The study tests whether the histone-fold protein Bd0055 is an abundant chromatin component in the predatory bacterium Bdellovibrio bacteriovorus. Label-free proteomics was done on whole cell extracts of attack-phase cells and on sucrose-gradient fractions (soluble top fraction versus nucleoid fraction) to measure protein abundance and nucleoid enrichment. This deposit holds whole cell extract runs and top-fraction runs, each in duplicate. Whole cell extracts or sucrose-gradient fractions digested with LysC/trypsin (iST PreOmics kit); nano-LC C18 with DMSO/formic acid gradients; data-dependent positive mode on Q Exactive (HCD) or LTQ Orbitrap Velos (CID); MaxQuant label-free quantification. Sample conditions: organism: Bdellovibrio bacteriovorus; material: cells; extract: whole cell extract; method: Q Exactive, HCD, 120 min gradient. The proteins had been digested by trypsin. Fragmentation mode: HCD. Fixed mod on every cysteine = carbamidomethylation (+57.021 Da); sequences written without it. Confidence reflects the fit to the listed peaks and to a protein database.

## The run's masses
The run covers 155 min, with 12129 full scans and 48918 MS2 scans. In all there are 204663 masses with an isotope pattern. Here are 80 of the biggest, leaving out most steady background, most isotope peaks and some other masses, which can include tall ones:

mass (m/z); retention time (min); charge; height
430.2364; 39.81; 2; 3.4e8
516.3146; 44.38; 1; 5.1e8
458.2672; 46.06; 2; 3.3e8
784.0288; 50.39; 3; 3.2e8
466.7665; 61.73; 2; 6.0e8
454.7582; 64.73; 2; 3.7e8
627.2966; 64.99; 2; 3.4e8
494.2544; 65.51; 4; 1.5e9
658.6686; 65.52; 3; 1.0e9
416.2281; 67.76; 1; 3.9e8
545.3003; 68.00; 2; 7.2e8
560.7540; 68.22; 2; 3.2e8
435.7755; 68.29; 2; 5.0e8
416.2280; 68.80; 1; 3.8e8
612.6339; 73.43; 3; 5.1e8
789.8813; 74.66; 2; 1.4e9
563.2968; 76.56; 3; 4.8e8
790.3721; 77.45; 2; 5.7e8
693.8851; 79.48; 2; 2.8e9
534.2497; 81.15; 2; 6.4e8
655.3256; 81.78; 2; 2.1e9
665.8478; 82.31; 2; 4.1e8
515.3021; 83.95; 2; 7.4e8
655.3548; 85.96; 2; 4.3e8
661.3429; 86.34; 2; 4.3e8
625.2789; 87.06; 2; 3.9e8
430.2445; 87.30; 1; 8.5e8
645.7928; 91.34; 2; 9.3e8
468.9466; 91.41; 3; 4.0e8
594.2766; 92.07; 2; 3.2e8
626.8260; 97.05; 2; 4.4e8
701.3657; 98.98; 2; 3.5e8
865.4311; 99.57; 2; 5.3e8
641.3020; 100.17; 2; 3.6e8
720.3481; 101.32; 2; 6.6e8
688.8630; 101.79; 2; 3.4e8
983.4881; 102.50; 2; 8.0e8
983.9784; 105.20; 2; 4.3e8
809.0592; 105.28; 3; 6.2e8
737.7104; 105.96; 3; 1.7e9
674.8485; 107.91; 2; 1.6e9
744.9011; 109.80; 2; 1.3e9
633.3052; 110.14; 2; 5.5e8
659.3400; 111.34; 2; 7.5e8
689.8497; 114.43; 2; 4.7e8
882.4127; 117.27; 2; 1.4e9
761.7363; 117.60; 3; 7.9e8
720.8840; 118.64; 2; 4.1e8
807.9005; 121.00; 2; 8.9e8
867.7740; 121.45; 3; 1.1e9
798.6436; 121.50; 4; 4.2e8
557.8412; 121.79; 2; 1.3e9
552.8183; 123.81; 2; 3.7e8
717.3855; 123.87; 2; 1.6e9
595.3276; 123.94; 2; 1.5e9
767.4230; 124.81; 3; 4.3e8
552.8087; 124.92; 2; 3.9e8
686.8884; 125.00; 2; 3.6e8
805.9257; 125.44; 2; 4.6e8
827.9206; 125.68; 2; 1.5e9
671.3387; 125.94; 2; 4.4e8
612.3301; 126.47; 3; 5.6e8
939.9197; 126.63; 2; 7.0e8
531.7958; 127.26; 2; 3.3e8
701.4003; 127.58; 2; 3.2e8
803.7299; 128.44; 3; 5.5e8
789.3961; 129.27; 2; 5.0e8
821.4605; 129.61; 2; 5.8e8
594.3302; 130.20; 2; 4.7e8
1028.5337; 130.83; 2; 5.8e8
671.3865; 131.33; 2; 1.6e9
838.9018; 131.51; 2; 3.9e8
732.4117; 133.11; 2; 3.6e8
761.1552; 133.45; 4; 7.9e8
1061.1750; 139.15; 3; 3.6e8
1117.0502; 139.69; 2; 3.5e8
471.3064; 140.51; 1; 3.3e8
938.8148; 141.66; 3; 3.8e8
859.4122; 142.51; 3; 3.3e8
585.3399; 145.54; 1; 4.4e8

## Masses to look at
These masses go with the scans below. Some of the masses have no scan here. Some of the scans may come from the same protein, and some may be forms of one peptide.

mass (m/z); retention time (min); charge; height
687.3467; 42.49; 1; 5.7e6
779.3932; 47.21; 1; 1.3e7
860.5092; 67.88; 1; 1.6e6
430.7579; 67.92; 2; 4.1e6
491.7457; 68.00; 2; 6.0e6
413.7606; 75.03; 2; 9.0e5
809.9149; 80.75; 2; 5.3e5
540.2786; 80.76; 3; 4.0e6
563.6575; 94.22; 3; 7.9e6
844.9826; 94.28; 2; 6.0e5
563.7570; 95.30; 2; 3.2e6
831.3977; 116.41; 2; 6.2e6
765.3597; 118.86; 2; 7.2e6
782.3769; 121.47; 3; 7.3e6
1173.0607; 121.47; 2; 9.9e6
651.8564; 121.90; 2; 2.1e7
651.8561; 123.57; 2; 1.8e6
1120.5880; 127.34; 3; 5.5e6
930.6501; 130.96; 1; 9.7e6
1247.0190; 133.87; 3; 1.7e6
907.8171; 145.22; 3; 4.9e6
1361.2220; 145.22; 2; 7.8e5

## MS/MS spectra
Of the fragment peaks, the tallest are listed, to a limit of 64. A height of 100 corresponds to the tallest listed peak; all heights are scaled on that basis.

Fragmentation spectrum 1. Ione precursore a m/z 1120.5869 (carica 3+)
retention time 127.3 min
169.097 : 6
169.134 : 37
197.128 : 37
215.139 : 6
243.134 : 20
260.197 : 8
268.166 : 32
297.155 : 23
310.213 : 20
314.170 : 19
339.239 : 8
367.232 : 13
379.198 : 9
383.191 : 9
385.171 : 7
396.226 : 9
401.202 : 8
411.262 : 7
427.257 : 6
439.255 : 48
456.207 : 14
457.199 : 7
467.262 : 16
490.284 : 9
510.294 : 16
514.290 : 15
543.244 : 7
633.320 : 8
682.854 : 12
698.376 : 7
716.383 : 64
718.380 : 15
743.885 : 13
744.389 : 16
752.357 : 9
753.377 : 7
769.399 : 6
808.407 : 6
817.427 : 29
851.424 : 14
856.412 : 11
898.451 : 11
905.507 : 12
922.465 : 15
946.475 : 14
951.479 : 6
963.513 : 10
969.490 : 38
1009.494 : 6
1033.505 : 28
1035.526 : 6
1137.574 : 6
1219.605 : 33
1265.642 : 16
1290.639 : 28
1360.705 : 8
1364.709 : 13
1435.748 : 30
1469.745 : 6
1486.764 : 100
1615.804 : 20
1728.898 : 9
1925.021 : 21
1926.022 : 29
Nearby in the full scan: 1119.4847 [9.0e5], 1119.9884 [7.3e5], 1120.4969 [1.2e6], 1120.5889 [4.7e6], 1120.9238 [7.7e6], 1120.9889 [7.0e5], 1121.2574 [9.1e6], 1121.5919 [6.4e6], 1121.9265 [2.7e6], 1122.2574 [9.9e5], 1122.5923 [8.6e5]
Match: LEALSPSAEAPAQVAPVLEPVAVSSETPETELK (high, 99%)
Peak assignments: 1486.764: y14, 716.383: y6, 439.255: PVLE internal, 969.490: b10, 169.134: PV-28 internal, 197.128: PV internal, 1219.605: y11, 268.166: VAP internal, 1435.748: b15, 817.427: y7, 1926.022: y18 13C, 1033.505: y9, 1290.639: y12, 297.155: PAQ internal, 1925.021: y18, 1615.804: y15, 310.213: PVL internal, 243.134: b2, 314.170: b3, 467.262: PAQVA internal, 1265.642: b13, 744.389: y14(2+) 13C, 514.290: b5, 946.475: y8, 456.207: PSAEA internal, 1364.709: b14, 367.232: VAPV internal, 743.885: y14(2+), 898.451: b9, 490.284: y4, 396.226: PAQV internal, 1728.898: y16, 260.197: y2, 401.202: EALS internal, 698.376: b7, 385.171: PSAE internal, 427.257: b4, 215.139: a2, 169.097: AP internal, 808.407: y15(2+), 1469.745: y14-17, 951.479: b10-18, 769.399: b8, 1137.574: b12

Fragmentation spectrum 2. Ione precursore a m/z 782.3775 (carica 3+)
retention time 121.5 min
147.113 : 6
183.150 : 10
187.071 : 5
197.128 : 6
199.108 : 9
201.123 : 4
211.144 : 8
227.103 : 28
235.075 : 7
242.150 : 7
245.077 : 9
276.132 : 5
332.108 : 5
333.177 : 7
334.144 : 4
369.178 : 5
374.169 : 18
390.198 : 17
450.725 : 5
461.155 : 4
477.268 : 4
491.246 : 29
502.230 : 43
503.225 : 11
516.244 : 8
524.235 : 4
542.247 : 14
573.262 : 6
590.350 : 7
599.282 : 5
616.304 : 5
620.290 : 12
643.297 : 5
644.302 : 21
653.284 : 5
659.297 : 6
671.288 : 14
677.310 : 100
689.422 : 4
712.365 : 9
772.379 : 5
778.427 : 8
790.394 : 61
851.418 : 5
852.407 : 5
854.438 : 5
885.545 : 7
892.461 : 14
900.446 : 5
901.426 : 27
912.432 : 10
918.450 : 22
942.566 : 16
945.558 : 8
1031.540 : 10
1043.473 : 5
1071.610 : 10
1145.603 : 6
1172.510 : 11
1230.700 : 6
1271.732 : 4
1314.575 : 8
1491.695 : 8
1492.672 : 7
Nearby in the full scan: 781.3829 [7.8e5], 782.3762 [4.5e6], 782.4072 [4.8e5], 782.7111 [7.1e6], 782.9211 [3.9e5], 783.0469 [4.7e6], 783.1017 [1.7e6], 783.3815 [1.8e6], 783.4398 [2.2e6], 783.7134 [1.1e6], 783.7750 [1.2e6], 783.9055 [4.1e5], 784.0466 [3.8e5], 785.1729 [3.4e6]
Match: AAPEFQPLSEDELQLGETGGEK (high, 99%)
Peak assignments: 677.310: y7, 790.394: y8, 502.230: PEFQ internal, 491.246: y5, 227.103: PE internal, 901.426: y9-17, 918.450: y9, 644.302: b6, 374.169: PEF internal, 390.198: y4, 542.247: PLSED internal, 671.288: PLSEDE internal, 620.290: y6, 183.150: PL-28 internal, 1031.540: y10, 199.108: PE-28 internal, 712.365: PEFQPL internal, 245.077: ED internal, 1314.575: b12, 1491.695: y14, 516.244: b5, 211.144: PL internal, 242.150: LQ internal, 333.177: y3, 659.297: y7-18, 147.113: y1, 900.446: y9-18, 332.108: SED internal, 276.132: FQ internal, 854.438: b8, 369.178: b4, 851.418: y16(2+), 450.725: y9-18(2+), 599.282: PEFQP internal, 772.379: y8-18, 187.071: GE internal, 201.123: LS internal, 461.155: SEDE internal

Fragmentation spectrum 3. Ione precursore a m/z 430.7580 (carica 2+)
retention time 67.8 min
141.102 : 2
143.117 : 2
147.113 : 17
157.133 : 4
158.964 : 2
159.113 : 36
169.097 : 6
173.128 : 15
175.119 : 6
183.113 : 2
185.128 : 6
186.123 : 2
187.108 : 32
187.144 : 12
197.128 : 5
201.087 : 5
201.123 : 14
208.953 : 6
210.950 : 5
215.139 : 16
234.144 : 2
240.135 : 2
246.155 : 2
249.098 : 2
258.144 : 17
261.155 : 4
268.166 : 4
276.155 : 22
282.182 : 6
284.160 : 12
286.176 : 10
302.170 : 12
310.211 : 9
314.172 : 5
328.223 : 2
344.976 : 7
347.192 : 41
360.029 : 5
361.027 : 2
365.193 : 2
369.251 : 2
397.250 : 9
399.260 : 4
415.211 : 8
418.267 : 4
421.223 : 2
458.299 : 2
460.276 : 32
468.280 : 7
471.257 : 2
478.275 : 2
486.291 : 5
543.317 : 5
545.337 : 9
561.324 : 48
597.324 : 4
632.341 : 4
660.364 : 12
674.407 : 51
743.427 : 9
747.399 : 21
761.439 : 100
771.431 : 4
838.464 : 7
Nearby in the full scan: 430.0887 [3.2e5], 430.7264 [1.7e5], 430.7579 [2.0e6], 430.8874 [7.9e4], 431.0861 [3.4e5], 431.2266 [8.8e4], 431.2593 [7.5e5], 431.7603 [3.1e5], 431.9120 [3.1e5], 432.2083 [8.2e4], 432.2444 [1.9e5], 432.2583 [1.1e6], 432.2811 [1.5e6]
Match: VSLTLAEK (high, 99%)
Peak assignments: 761.439: y7, 674.407: y6, 561.324: y5, 347.192: y3, 159.113: a2, 187.108: b2, 460.276: y4, 276.155: y2, 258.144: y2-18, 147.113: y1, 215.139: LT internal, 173.128: SL-28 internal, 201.123: SL internal, 284.160: SLT-18 internal, 302.170: SLT internal, 187.144: LT-28 internal, 286.176: TLA internal, 310.211: LTL-18 internal, 743.427: y7-18, 282.182: b3-18, 169.097: b2-18, 185.128: LA internal, 314.172: LAE internal, 201.087: AE internal, 197.128: LT-18 internal, 543.317: y5-18, 157.133: LA-28 internal, 399.260: LTLA internal, 268.166: TLA-18 internal, 328.223: LTL internal, 183.113: SL-18 internal

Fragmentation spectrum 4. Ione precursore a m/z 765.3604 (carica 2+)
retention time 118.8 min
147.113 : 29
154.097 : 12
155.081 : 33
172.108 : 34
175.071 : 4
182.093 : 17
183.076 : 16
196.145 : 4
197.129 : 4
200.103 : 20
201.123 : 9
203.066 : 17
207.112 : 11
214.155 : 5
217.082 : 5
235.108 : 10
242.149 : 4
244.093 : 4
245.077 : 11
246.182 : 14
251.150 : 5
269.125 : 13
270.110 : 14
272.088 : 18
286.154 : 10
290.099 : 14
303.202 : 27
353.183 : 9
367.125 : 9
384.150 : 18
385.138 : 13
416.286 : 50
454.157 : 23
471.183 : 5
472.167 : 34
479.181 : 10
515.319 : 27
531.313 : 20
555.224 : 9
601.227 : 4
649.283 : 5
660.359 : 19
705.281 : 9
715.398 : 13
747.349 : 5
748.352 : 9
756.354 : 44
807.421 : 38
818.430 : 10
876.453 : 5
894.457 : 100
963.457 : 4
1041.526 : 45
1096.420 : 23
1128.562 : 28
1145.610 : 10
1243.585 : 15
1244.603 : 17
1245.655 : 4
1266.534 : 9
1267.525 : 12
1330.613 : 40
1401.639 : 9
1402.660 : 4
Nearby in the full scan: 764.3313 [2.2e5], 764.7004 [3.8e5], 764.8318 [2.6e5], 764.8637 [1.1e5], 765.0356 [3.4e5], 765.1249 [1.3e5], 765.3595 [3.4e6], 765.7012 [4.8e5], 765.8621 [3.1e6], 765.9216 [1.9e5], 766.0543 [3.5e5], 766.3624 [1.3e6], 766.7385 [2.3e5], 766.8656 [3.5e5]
Match: QASDSFSFEDLGVK (high, 99%)
Peak assignments: 894.457: y8, 416.286: y4, 1041.526: y9, 756.354: parent-18(2+), 1330.613: y12, 807.421: y7, 472.167: b5-17, 172.108: a2, 147.113: y1, 1128.562: y10, 303.202: y3, 1096.420: b10-18, 200.103: b2, 531.313: y5, 660.359: y6, 384.150: b4-18, 272.088: SDS-18 internal, 182.093: b2-18, 203.066: SD internal, 183.076: b2-17, 1243.585: y11, 290.099: SDS internal, 270.110: b3-17, 246.182: y2, 269.125: b3-18, 385.138: b4-17, 1267.525: b12-17, 207.112: SF-28 internal, 245.077: ED internal, 479.181: SFED internal, 235.108: SF internal, 705.281: b7-18, 1266.534: b12-18, 1401.639: y13, 471.183: b5-18, 876.453: y8-18, 217.082: ED-28 internal, 175.071: SD-28 internal

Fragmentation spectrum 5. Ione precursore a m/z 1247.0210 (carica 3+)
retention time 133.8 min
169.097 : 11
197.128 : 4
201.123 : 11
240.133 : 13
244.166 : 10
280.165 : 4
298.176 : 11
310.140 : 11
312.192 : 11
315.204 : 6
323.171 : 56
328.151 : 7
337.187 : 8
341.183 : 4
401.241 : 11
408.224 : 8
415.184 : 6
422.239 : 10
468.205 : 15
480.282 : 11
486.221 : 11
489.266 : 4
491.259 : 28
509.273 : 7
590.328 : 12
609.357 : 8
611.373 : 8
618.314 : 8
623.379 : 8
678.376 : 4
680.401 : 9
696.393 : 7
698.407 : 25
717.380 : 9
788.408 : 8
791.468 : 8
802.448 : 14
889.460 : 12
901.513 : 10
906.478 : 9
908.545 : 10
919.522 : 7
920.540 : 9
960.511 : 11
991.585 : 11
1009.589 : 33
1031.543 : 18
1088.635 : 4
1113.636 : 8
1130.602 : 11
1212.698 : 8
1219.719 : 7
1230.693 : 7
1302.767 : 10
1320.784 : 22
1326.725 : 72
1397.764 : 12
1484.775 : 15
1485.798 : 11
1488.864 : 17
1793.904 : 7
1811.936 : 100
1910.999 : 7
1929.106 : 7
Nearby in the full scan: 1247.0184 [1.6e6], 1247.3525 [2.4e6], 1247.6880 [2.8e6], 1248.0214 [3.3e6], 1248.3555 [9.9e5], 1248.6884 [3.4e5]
Match: TVISPLSPLTPLTPAPAATVPTESAPVVAATAVESSAPK (high, 99%)
Peak assignments: 1811.936: y19, 1326.725: y14, 1009.589: b10, 698.407: b7, 1320.784: b13, 1031.543: y11, 1488.864: b15, 1484.775: y16, 240.133: APA internal, 889.460: y9, 1397.764: y15, 1130.602: y12, 960.511: y10, 312.192: PLT internal, 991.585: b10-18, 401.241: b4, 201.123: b2, 480.282: b5-18, 298.176: y3-17, 310.140: PTE-18 internal, 486.221: PTESA internal, 169.097: PA internal, 244.166: y2, 908.545: b9, 1302.767: b13-18, 717.380: y7, 906.478: y19(2+), 680.401: b7-18, 623.379: PLTPLT internal, 618.314: y6, 788.408: y8, 337.187: PAPA internal, 408.224: PAPAA internal, 611.373: b6, 609.357: PLSPLT internal, 328.151: PTE internal, 1219.719: b12, 509.273: PAPAAT internal, 1793.904: y19-18, 1910.999: y20, 415.184: PTES internal, 315.204: y3, 341.183: PAAT internal, 197.128: VP internal, 489.266: y5, 1088.635: b11-18

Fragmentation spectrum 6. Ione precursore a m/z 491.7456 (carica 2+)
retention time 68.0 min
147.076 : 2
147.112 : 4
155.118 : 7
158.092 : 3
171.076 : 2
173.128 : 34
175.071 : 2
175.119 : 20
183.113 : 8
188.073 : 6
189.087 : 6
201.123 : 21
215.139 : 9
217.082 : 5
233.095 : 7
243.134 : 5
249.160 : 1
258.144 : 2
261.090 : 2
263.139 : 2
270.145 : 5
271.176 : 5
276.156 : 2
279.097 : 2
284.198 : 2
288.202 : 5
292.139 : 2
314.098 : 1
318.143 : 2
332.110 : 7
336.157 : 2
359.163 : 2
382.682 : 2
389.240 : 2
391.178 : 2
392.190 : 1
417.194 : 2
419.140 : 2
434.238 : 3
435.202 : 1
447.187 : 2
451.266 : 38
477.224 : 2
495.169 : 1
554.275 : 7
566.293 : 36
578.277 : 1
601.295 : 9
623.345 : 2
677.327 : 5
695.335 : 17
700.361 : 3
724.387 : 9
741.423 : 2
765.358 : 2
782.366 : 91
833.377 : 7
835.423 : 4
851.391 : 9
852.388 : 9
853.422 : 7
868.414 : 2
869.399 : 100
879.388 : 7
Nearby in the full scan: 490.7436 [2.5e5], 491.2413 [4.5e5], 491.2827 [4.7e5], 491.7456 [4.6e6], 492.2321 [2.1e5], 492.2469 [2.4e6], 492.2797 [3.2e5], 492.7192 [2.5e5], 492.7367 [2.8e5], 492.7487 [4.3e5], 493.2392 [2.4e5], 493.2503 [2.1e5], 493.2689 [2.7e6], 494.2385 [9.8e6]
Match: LSSEDYLR (high, 99%)
Peak assignments: 869.399: y7, 782.366: y6, 451.266: y3, 566.293: y4, 173.128: a2, 201.123: b2, 175.119: y1, 695.335: y5, 852.388: y7-18 13C, 851.391: y7-18, 183.113: b2-18, 332.110: SED internal, 189.087: SE-28 internal, 677.327: y5-18, 271.176: y2-17, 288.202: y2, 217.082: SE internal, 270.145: b3-18, 434.238: y3-17, 158.092: y1-17, 175.071: SS internal, 417.194: b4, 279.097: DY internal, 382.682: y6-18(2+), 419.140: SSED internal, 147.076: SS-28 internal, 495.169: SEDY internal, 435.202: y7(2+), 314.098: SED-18 internal

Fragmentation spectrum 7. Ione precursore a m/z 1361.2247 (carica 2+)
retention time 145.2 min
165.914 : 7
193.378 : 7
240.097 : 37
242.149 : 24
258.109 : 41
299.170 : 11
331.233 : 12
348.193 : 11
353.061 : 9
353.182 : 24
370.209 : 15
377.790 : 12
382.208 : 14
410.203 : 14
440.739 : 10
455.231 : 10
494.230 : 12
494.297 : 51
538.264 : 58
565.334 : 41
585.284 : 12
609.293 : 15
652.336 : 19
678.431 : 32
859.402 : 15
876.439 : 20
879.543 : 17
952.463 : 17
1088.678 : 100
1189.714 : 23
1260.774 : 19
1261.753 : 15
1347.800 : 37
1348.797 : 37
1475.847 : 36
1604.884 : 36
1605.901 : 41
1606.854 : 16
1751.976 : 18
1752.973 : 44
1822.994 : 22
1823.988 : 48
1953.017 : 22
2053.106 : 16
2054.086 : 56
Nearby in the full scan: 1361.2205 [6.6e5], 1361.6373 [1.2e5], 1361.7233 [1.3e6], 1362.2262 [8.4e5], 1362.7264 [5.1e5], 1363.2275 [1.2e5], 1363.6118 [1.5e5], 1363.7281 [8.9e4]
Match: EQLQGLTEAFEQSATPLSLLAYAIK (high, 98%)
Peak assignments: 1088.678: y10, 538.264: b5-18, 494.297: y4, 258.109: b2, 1605.901: y15 13C, 565.334: y5, 1348.797: y13 13C, 1347.800: y13, 240.097: b2-18, 1604.884: y15, 1475.847: y14, 678.431: y6, 242.149: QL internal, 353.182: b3-18, 1189.714: y11, 1822.994: y17, 1260.774: y12, 652.336: b6-17, 1751.976: y16, 952.463: b9-18, 2053.106: y19, 370.209: QLQ internal, 331.233: y3, 299.170: LQG internal, 348.193: LAY internal

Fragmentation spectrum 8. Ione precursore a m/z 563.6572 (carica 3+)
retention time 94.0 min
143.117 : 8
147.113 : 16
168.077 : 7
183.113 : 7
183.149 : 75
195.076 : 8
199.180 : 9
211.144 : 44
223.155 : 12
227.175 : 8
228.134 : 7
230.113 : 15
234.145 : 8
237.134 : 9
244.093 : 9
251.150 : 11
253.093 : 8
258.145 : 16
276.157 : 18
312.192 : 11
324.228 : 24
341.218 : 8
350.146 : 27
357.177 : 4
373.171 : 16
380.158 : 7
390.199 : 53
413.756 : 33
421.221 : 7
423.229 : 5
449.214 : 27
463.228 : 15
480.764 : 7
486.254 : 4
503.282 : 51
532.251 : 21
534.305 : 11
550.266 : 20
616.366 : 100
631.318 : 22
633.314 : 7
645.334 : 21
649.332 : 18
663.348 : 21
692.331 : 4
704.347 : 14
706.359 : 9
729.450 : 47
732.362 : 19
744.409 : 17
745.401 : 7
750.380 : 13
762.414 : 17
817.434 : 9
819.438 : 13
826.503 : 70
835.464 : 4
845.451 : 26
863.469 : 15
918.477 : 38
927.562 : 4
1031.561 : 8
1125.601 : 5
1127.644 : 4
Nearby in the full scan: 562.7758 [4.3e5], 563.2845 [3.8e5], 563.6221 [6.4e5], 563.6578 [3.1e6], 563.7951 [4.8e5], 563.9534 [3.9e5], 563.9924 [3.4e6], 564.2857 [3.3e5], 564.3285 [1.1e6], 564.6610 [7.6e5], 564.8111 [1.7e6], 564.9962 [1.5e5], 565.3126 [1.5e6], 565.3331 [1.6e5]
Match: IPDHVTVTPIIINEK (high, 99%)
Peak assignments: 616.366: y5, 183.149: a2, 826.503: y7, 390.199: y3, 503.282: y4, 729.450: y6, 211.144: b2, 413.756: y7(2+), 449.214: PDHV internal, 350.146: PDH internal, 845.451: b8-18, 324.228: PII internal, 645.334: b6-18, 663.348: b6, 550.266: PDHVT internal, 649.332: PDHVTV internal, 276.157: y2, 762.414: b7, 744.409: b7-18, 373.171: y3-17, 147.113: y1, 258.145: y2-18, 863.469: b8, 463.228: b4, 312.192: TPI internal, 199.180: II-28 internal, 244.093: NE internal, 237.134: HV internal, 341.218: IIN internal, 227.175: II internal, 253.093: DH internal, 480.764: b9(2+), 228.134: IN internal, 423.229: b8-18(2+), 357.177: INE internal, 486.254: y4-17, 835.464: a8

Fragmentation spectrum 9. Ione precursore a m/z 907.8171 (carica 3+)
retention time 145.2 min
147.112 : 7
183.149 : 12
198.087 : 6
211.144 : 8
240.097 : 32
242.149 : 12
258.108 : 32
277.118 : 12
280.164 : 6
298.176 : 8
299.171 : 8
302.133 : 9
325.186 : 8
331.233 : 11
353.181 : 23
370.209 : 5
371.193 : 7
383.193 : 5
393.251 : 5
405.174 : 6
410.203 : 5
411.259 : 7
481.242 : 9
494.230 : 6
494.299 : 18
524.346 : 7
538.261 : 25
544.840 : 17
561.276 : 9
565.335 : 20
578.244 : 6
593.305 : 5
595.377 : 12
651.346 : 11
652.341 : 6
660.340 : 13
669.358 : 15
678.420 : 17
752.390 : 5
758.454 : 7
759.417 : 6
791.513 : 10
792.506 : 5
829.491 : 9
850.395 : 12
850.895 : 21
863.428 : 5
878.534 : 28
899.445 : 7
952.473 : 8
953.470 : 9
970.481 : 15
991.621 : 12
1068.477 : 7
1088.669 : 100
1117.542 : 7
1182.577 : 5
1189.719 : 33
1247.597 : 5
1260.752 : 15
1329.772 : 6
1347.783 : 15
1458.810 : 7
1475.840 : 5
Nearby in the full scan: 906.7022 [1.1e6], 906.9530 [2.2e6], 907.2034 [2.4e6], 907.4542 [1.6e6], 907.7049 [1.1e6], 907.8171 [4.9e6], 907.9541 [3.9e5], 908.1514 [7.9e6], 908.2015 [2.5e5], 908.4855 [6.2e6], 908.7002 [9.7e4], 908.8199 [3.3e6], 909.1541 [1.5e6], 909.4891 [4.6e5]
The same neutral mass as scan 7, in a different charge state and at about the same time. Recurring here: scan 7's y4, y5, y6, y10, y11, y12, y13 and y14.
Match: EQLQGLTEAFEQSATPLSLLAYAIK (high, 99%)
Peak assignments: 1088.669: y10, 1189.719: y11, 240.097: b2-18, 258.108: b2, 878.534: y8, 538.261: b5-18, 353.181: b3-18, 565.335: y5, 494.299: y4, 678.420: y6, 544.840: y10(2+), 669.358: b6, 1260.752: y12, 1347.783: y13, 970.481: b9, 183.149: PL-28 internal, 277.118: FE internal, 595.377: PLSLLA internal, 242.149: QL internal, 991.621: y9, 651.346: b6-18, 331.233: y3, 481.242: b4-18, 953.470: b9-18 13C, 302.133: TEA internal, 211.144: PL internal, 298.176: PLS internal, 299.171: LQG internal, 952.473: b9-18, 411.259: PLSL internal, 147.112: y1, 1117.542: b10, 371.193: b3, 524.346: PLSLL internal, 899.445: b8, 1458.810: y14-17, 405.174: FEQ internal, 280.164: PLS-18 internal, 1329.772: y13-18, 752.390: b7-18, 370.209: QLQ internal, 1475.840: y14

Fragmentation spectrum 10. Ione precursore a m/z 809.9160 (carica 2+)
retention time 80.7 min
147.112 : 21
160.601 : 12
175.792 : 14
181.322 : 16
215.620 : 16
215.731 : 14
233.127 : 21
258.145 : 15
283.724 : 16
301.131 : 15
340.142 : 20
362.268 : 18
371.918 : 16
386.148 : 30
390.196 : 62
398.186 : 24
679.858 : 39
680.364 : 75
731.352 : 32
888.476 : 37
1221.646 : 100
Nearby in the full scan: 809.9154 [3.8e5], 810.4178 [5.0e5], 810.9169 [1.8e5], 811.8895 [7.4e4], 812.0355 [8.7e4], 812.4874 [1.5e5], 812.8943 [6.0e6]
Match: PYHGYISLNAINEK (fairly high, 90%)
Peak assignments: 1221.646: y11, 390.196: y3, 679.858: y12(2+), 888.476: y8, 731.352: b6, 398.186: b3, 147.112: y1, 233.127: a2, 258.145: y2-18, 301.131: YH internal

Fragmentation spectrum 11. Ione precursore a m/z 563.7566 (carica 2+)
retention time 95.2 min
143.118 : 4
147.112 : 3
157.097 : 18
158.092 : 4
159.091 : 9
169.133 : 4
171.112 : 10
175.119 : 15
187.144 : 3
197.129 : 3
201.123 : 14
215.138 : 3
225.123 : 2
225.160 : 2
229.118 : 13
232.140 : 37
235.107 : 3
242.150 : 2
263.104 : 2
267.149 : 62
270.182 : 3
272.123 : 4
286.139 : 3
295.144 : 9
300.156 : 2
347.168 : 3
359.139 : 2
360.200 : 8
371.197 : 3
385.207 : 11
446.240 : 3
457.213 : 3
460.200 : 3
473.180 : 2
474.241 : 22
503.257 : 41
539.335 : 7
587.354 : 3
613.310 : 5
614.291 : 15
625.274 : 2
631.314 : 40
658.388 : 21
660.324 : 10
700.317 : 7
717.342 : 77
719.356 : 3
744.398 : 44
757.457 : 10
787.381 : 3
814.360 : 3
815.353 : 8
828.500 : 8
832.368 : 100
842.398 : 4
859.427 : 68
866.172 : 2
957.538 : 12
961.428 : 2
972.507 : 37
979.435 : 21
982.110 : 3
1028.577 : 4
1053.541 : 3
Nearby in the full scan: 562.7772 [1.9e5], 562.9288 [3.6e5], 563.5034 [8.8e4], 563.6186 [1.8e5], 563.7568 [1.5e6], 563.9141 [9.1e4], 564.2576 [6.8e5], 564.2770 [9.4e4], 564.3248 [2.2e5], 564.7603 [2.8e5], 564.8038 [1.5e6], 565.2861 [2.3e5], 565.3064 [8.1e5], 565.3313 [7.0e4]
Match: FFDGWNQGR (high, 99%)
Peak assignments: 832.368: y7, 717.342: y6, 267.149: a2, 232.140: y2, 474.241: y4, 979.435: y8, 175.119: y1, 660.324: y5, 295.144: b2, 159.091: imm(W), 360.200: y3, 700.317: y6-17, 158.092: y1-17, 814.360: y7-18, 457.213: y4-17, 235.107: FD-28 internal, 961.428: y8-18, 473.180: DGWN internal, 263.104: FD internal

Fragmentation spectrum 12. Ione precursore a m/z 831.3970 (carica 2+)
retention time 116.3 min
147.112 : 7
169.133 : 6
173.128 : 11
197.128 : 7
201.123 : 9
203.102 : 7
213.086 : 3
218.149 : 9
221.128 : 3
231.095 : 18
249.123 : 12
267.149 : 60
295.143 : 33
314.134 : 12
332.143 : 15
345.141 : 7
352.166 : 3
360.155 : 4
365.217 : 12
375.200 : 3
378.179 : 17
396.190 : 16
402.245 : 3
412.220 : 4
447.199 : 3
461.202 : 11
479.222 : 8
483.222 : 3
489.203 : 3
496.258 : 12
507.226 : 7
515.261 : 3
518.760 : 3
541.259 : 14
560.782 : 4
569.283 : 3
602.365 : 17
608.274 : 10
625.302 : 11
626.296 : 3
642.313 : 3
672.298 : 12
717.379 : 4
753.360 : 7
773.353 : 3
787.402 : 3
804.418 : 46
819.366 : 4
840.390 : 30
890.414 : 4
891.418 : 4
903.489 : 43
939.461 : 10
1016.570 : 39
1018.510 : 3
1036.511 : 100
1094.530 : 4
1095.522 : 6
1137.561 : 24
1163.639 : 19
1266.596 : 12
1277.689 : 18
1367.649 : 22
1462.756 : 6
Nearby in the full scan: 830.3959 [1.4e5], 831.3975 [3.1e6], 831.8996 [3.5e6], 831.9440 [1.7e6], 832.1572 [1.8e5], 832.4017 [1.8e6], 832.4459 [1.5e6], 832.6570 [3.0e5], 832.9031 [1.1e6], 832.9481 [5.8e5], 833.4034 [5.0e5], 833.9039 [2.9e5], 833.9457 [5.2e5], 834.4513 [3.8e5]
Match: FFTETPVSQEMFAK (high, 99%)
Peak assignments: 1036.511: y9, 267.149: a2, 295.143: b2, 840.390: y7, 1137.561: y10, 1367.649: y12, 231.095: TE internal, 378.179: b3-18, 396.190: b3, 332.143: TET internal, 541.259: PVSQE internal, 1266.596: y11, 496.258: y4, 314.134: TET-18 internal, 249.123: FT internal, 365.217: y3, 672.298: PVSQEM internal, 625.302: y5, 608.274: b5-18, 939.461: y8, 201.123: y2-17, 218.149: y2, 753.360: y6, 507.226: b4-18, 203.102: TE-28 internal, 147.112: y1, 197.128: PV internal, 345.141: SQE internal, 169.133: PV-28 internal, 412.220: PVSQ internal, 891.418: b8-18, 518.760: y9(2+), 221.128: FT-28 internal, 569.283: y10(2+), 213.086: TE-18 internal, 1018.510: y9-18

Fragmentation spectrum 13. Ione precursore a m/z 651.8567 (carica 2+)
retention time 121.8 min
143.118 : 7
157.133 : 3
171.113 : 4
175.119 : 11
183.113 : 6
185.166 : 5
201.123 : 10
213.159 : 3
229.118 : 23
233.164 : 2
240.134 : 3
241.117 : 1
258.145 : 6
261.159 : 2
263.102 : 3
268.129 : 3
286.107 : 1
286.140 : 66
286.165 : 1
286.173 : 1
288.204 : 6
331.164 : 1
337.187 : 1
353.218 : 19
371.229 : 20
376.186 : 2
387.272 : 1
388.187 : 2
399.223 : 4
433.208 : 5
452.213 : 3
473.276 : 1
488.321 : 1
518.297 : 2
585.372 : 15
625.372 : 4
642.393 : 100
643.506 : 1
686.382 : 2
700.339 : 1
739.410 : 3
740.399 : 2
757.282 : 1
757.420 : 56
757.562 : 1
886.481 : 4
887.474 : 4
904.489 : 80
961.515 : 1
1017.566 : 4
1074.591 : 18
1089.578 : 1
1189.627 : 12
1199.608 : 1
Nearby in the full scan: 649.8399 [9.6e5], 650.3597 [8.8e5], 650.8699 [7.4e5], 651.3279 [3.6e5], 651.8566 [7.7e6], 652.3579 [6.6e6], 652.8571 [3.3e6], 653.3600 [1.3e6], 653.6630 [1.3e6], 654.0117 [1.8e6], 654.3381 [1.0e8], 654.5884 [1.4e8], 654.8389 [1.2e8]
Match: LDGLFDGPTVIR (high, 99%)
Peak assignments: 642.393: y6, 904.489: y8, 286.140: b3, 757.420: y7, 229.118: b2, 371.229: a4, 1074.591: y10, 585.372: y5, 1189.627: y11, 175.119: y1, 201.123: a2, 143.118: GL-28 internal, 288.204: y2, 258.145: a3, 185.166: VI-28 internal, 433.208: DGLF internal, 1017.566: y9, 399.223: b4, 625.372: y6-17, 171.113: GL internal, 886.481: y8-18, 268.129: b3-18, 263.102: FD internal, 213.159: VI internal, 739.410: y7-18, 233.164: LF-28 internal, 740.399: y7-17, 261.159: LF internal, 376.186: LFD internal, 387.272: y3, 488.321: y4

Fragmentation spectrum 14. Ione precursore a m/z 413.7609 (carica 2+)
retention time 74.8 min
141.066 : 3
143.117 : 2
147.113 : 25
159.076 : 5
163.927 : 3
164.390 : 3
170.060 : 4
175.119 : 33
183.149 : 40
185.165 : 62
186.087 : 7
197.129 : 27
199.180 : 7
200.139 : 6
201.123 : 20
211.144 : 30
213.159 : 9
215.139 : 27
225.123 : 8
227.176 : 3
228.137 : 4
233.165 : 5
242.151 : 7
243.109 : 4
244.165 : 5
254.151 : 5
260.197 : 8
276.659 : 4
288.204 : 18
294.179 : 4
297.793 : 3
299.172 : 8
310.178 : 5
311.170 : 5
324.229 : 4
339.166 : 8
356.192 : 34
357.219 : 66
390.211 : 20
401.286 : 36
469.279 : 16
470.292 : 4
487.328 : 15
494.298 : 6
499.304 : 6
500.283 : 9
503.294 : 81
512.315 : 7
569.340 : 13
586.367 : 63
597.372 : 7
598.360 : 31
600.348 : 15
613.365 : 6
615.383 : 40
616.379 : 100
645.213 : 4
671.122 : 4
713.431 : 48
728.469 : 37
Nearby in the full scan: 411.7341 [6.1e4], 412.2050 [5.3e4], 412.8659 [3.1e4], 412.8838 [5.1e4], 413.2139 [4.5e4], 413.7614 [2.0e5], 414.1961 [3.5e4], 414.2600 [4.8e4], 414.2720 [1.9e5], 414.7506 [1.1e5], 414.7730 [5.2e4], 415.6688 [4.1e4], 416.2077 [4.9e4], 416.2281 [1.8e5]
Match: LPLLQSR (high, 98%)
Peak assignments: 616.379: y5, 503.294: y4, 357.219: y6(2+), 713.431: y6, 183.149: a2, 175.119: y1, 211.144: b2, 390.211: y3, 199.180: LL-28 internal, 242.151: LQ internal, 324.229: b3, 227.176: LL internal

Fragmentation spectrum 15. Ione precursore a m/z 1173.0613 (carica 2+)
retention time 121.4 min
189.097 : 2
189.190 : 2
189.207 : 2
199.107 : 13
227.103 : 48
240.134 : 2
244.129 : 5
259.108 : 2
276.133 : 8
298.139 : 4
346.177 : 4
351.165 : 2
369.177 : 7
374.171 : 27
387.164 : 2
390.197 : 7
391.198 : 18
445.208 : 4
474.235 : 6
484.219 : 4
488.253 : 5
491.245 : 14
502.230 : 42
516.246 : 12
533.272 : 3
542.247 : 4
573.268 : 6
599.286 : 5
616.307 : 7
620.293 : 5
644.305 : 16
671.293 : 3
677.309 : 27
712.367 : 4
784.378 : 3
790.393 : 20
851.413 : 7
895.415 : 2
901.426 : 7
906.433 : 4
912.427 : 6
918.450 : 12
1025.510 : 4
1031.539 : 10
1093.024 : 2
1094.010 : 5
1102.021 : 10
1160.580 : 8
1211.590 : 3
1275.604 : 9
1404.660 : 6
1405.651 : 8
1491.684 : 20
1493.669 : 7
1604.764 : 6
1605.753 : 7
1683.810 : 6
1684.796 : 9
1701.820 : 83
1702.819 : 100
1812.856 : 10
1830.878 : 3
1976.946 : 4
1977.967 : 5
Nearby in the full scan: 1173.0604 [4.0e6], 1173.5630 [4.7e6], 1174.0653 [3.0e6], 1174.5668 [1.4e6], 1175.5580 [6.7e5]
The same neutral mass as scan 2, in a different charge state and at about the same time. Recurring here: that scan's y5, y6, y7, y8, y9, y10, y14 and y16(2+).
Match: AAPEFQPLSEDELQLGETGGEK (high, 99%)
Peak assignments: 1702.819: y16 13C, 1701.820: y16, 227.103: PE internal, 502.230: PEFQ internal, 677.309: y7, 374.171: PEF internal, 790.393: y8, 1491.684: y14, 644.305: b6, 491.245: y5, 199.107: PE-28 internal, 918.450: y9, 516.246: b5, 1102.021: y20(2+), 1031.539: y10, 1812.856: y17-17, 1275.604: y12, 1684.796: y16-17, 1160.580: y11, 276.133: FQ internal, 390.197: y4, 369.177: b4, 851.413: y16(2+), 901.426: y9-17, 616.307: a6, 1404.660: y13, 1604.764: y15, 1683.810: y16-18, 620.293: y6, 599.286: PEFQP internal, 488.253: a5, 906.433: y17-18(2+), 298.139: APE internal, 445.208: APEF internal, 542.247: PLSED internal, 1976.946: y18, 712.367: PEFQPL internal, 671.293: PLSEDE internal, 1093.024: y20-18(2+), 240.134: b3, 351.165: b4-18

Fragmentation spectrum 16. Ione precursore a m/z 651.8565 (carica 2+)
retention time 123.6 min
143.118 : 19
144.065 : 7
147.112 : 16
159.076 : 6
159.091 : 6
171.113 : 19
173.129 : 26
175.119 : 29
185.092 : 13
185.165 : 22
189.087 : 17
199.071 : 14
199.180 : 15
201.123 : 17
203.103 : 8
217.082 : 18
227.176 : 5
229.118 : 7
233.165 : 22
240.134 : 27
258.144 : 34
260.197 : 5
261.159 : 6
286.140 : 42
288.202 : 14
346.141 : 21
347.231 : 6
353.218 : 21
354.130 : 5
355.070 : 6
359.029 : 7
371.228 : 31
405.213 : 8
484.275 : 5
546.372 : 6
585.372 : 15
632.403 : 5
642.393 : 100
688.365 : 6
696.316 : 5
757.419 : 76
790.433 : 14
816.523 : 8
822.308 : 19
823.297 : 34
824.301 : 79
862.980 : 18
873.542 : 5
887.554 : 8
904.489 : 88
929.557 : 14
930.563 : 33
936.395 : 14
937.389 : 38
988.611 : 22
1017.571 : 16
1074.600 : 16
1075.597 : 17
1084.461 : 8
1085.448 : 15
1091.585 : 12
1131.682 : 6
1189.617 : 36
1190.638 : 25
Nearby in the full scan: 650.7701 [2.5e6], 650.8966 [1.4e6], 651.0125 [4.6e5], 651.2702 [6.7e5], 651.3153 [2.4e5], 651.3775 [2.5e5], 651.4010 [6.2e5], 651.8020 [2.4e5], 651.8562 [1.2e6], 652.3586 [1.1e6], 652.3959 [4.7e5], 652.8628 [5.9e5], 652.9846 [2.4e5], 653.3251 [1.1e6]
The same precursor as scan 13, but 2 min later. Shared peaks include that scan's y2, y5, y6, y7, y8, y9, y10 and y11.
Match: LDGLFDGPTVIR (high, 99%)
Peak assignments: 642.393: y6, 904.489: y8, 757.419: y7, 286.140: b3, 1189.617: y11, 258.144: a3, 175.119: y1, 1075.597: y10 13C, 201.123: a2, 1074.600: y10, 1017.571: y9, 585.372: y5, 288.202: y2, 229.118: b2

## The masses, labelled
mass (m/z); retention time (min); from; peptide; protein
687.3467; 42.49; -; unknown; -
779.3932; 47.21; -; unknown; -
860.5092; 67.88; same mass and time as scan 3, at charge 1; VSLTLAEK; Uncharacterized protein (Q6MLR9)
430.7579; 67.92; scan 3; VSLTLAEK; Uncharacterized protein (Q6MLR9)
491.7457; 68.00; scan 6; LSSEDYLR; Uncharacterized protein (Q6MLR9)
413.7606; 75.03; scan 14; LPLLQSR; Uncharacterized protein (Q6MLR9)
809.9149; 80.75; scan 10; PYHGYISLNAINEK; Uncharacterized protein (Q6MLR9)
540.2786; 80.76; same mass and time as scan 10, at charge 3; PYHGYISLNAINEK; Uncharacterized protein (Q6MLR9)
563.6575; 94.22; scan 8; IPDHVTVTPIIINEK; Uncharacterized protein (Q6MLR9)
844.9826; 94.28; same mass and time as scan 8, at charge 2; IPDHVTVTPIIINEK; Uncharacterized protein (Q6MLR9)
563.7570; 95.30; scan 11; FFDGWNQGR; Uncharacterized protein (Q6MLR9)
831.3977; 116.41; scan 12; FFTETPVSQEMFAK; Uncharacterized protein (Q6MLR9)
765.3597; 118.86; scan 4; QASDSFSFEDLGVK; Uncharacterized protein (Q6MLR9)
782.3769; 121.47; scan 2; AAPEFQPLSEDELQLGETGGEK; Uncharacterized protein (Q6MLR9)
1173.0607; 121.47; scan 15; AAPEFQPLSEDELQLGETGGEK; Uncharacterized protein (Q6MLR9)
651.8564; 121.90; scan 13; LDGLFDGPTVIR; Uncharacterized protein (Q6MLR9)
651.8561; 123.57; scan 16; LDGLFDGPTVIR; Uncharacterized protein (Q6MLR9)
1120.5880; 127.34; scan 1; LEALSPSAEAPAQVAPVLEPVAVSSETPETELK; Uncharacterized protein (Q6MLR9)
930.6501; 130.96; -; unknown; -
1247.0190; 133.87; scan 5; TVISPLSPLTPLTPAPAATVPTESAPVVAATAVESSAPK; Uncharacterized protein (Q6MLR9)
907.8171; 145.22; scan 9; EQLQGLTEAFEQSATPLSLLAYAIK; Uncharacterized protein (Q6MLR9)
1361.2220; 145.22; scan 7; EQLQGLTEAFEQSATPLSLLAYAIK; Uncharacterized protein (Q6MLR9)

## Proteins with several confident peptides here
- Scans 1, 2, 3, 4, 5, 6, 7, 8, 9, 10, 11, 12, 13, 14, 15 and 16: 13 peptides of Uncharacterized protein (Bd1937, Q6MLR9). These scans cover residues 71-95, 99-106, 114-134, 220-233, 238-343, 470-507 and 524-531 of its 543 residues.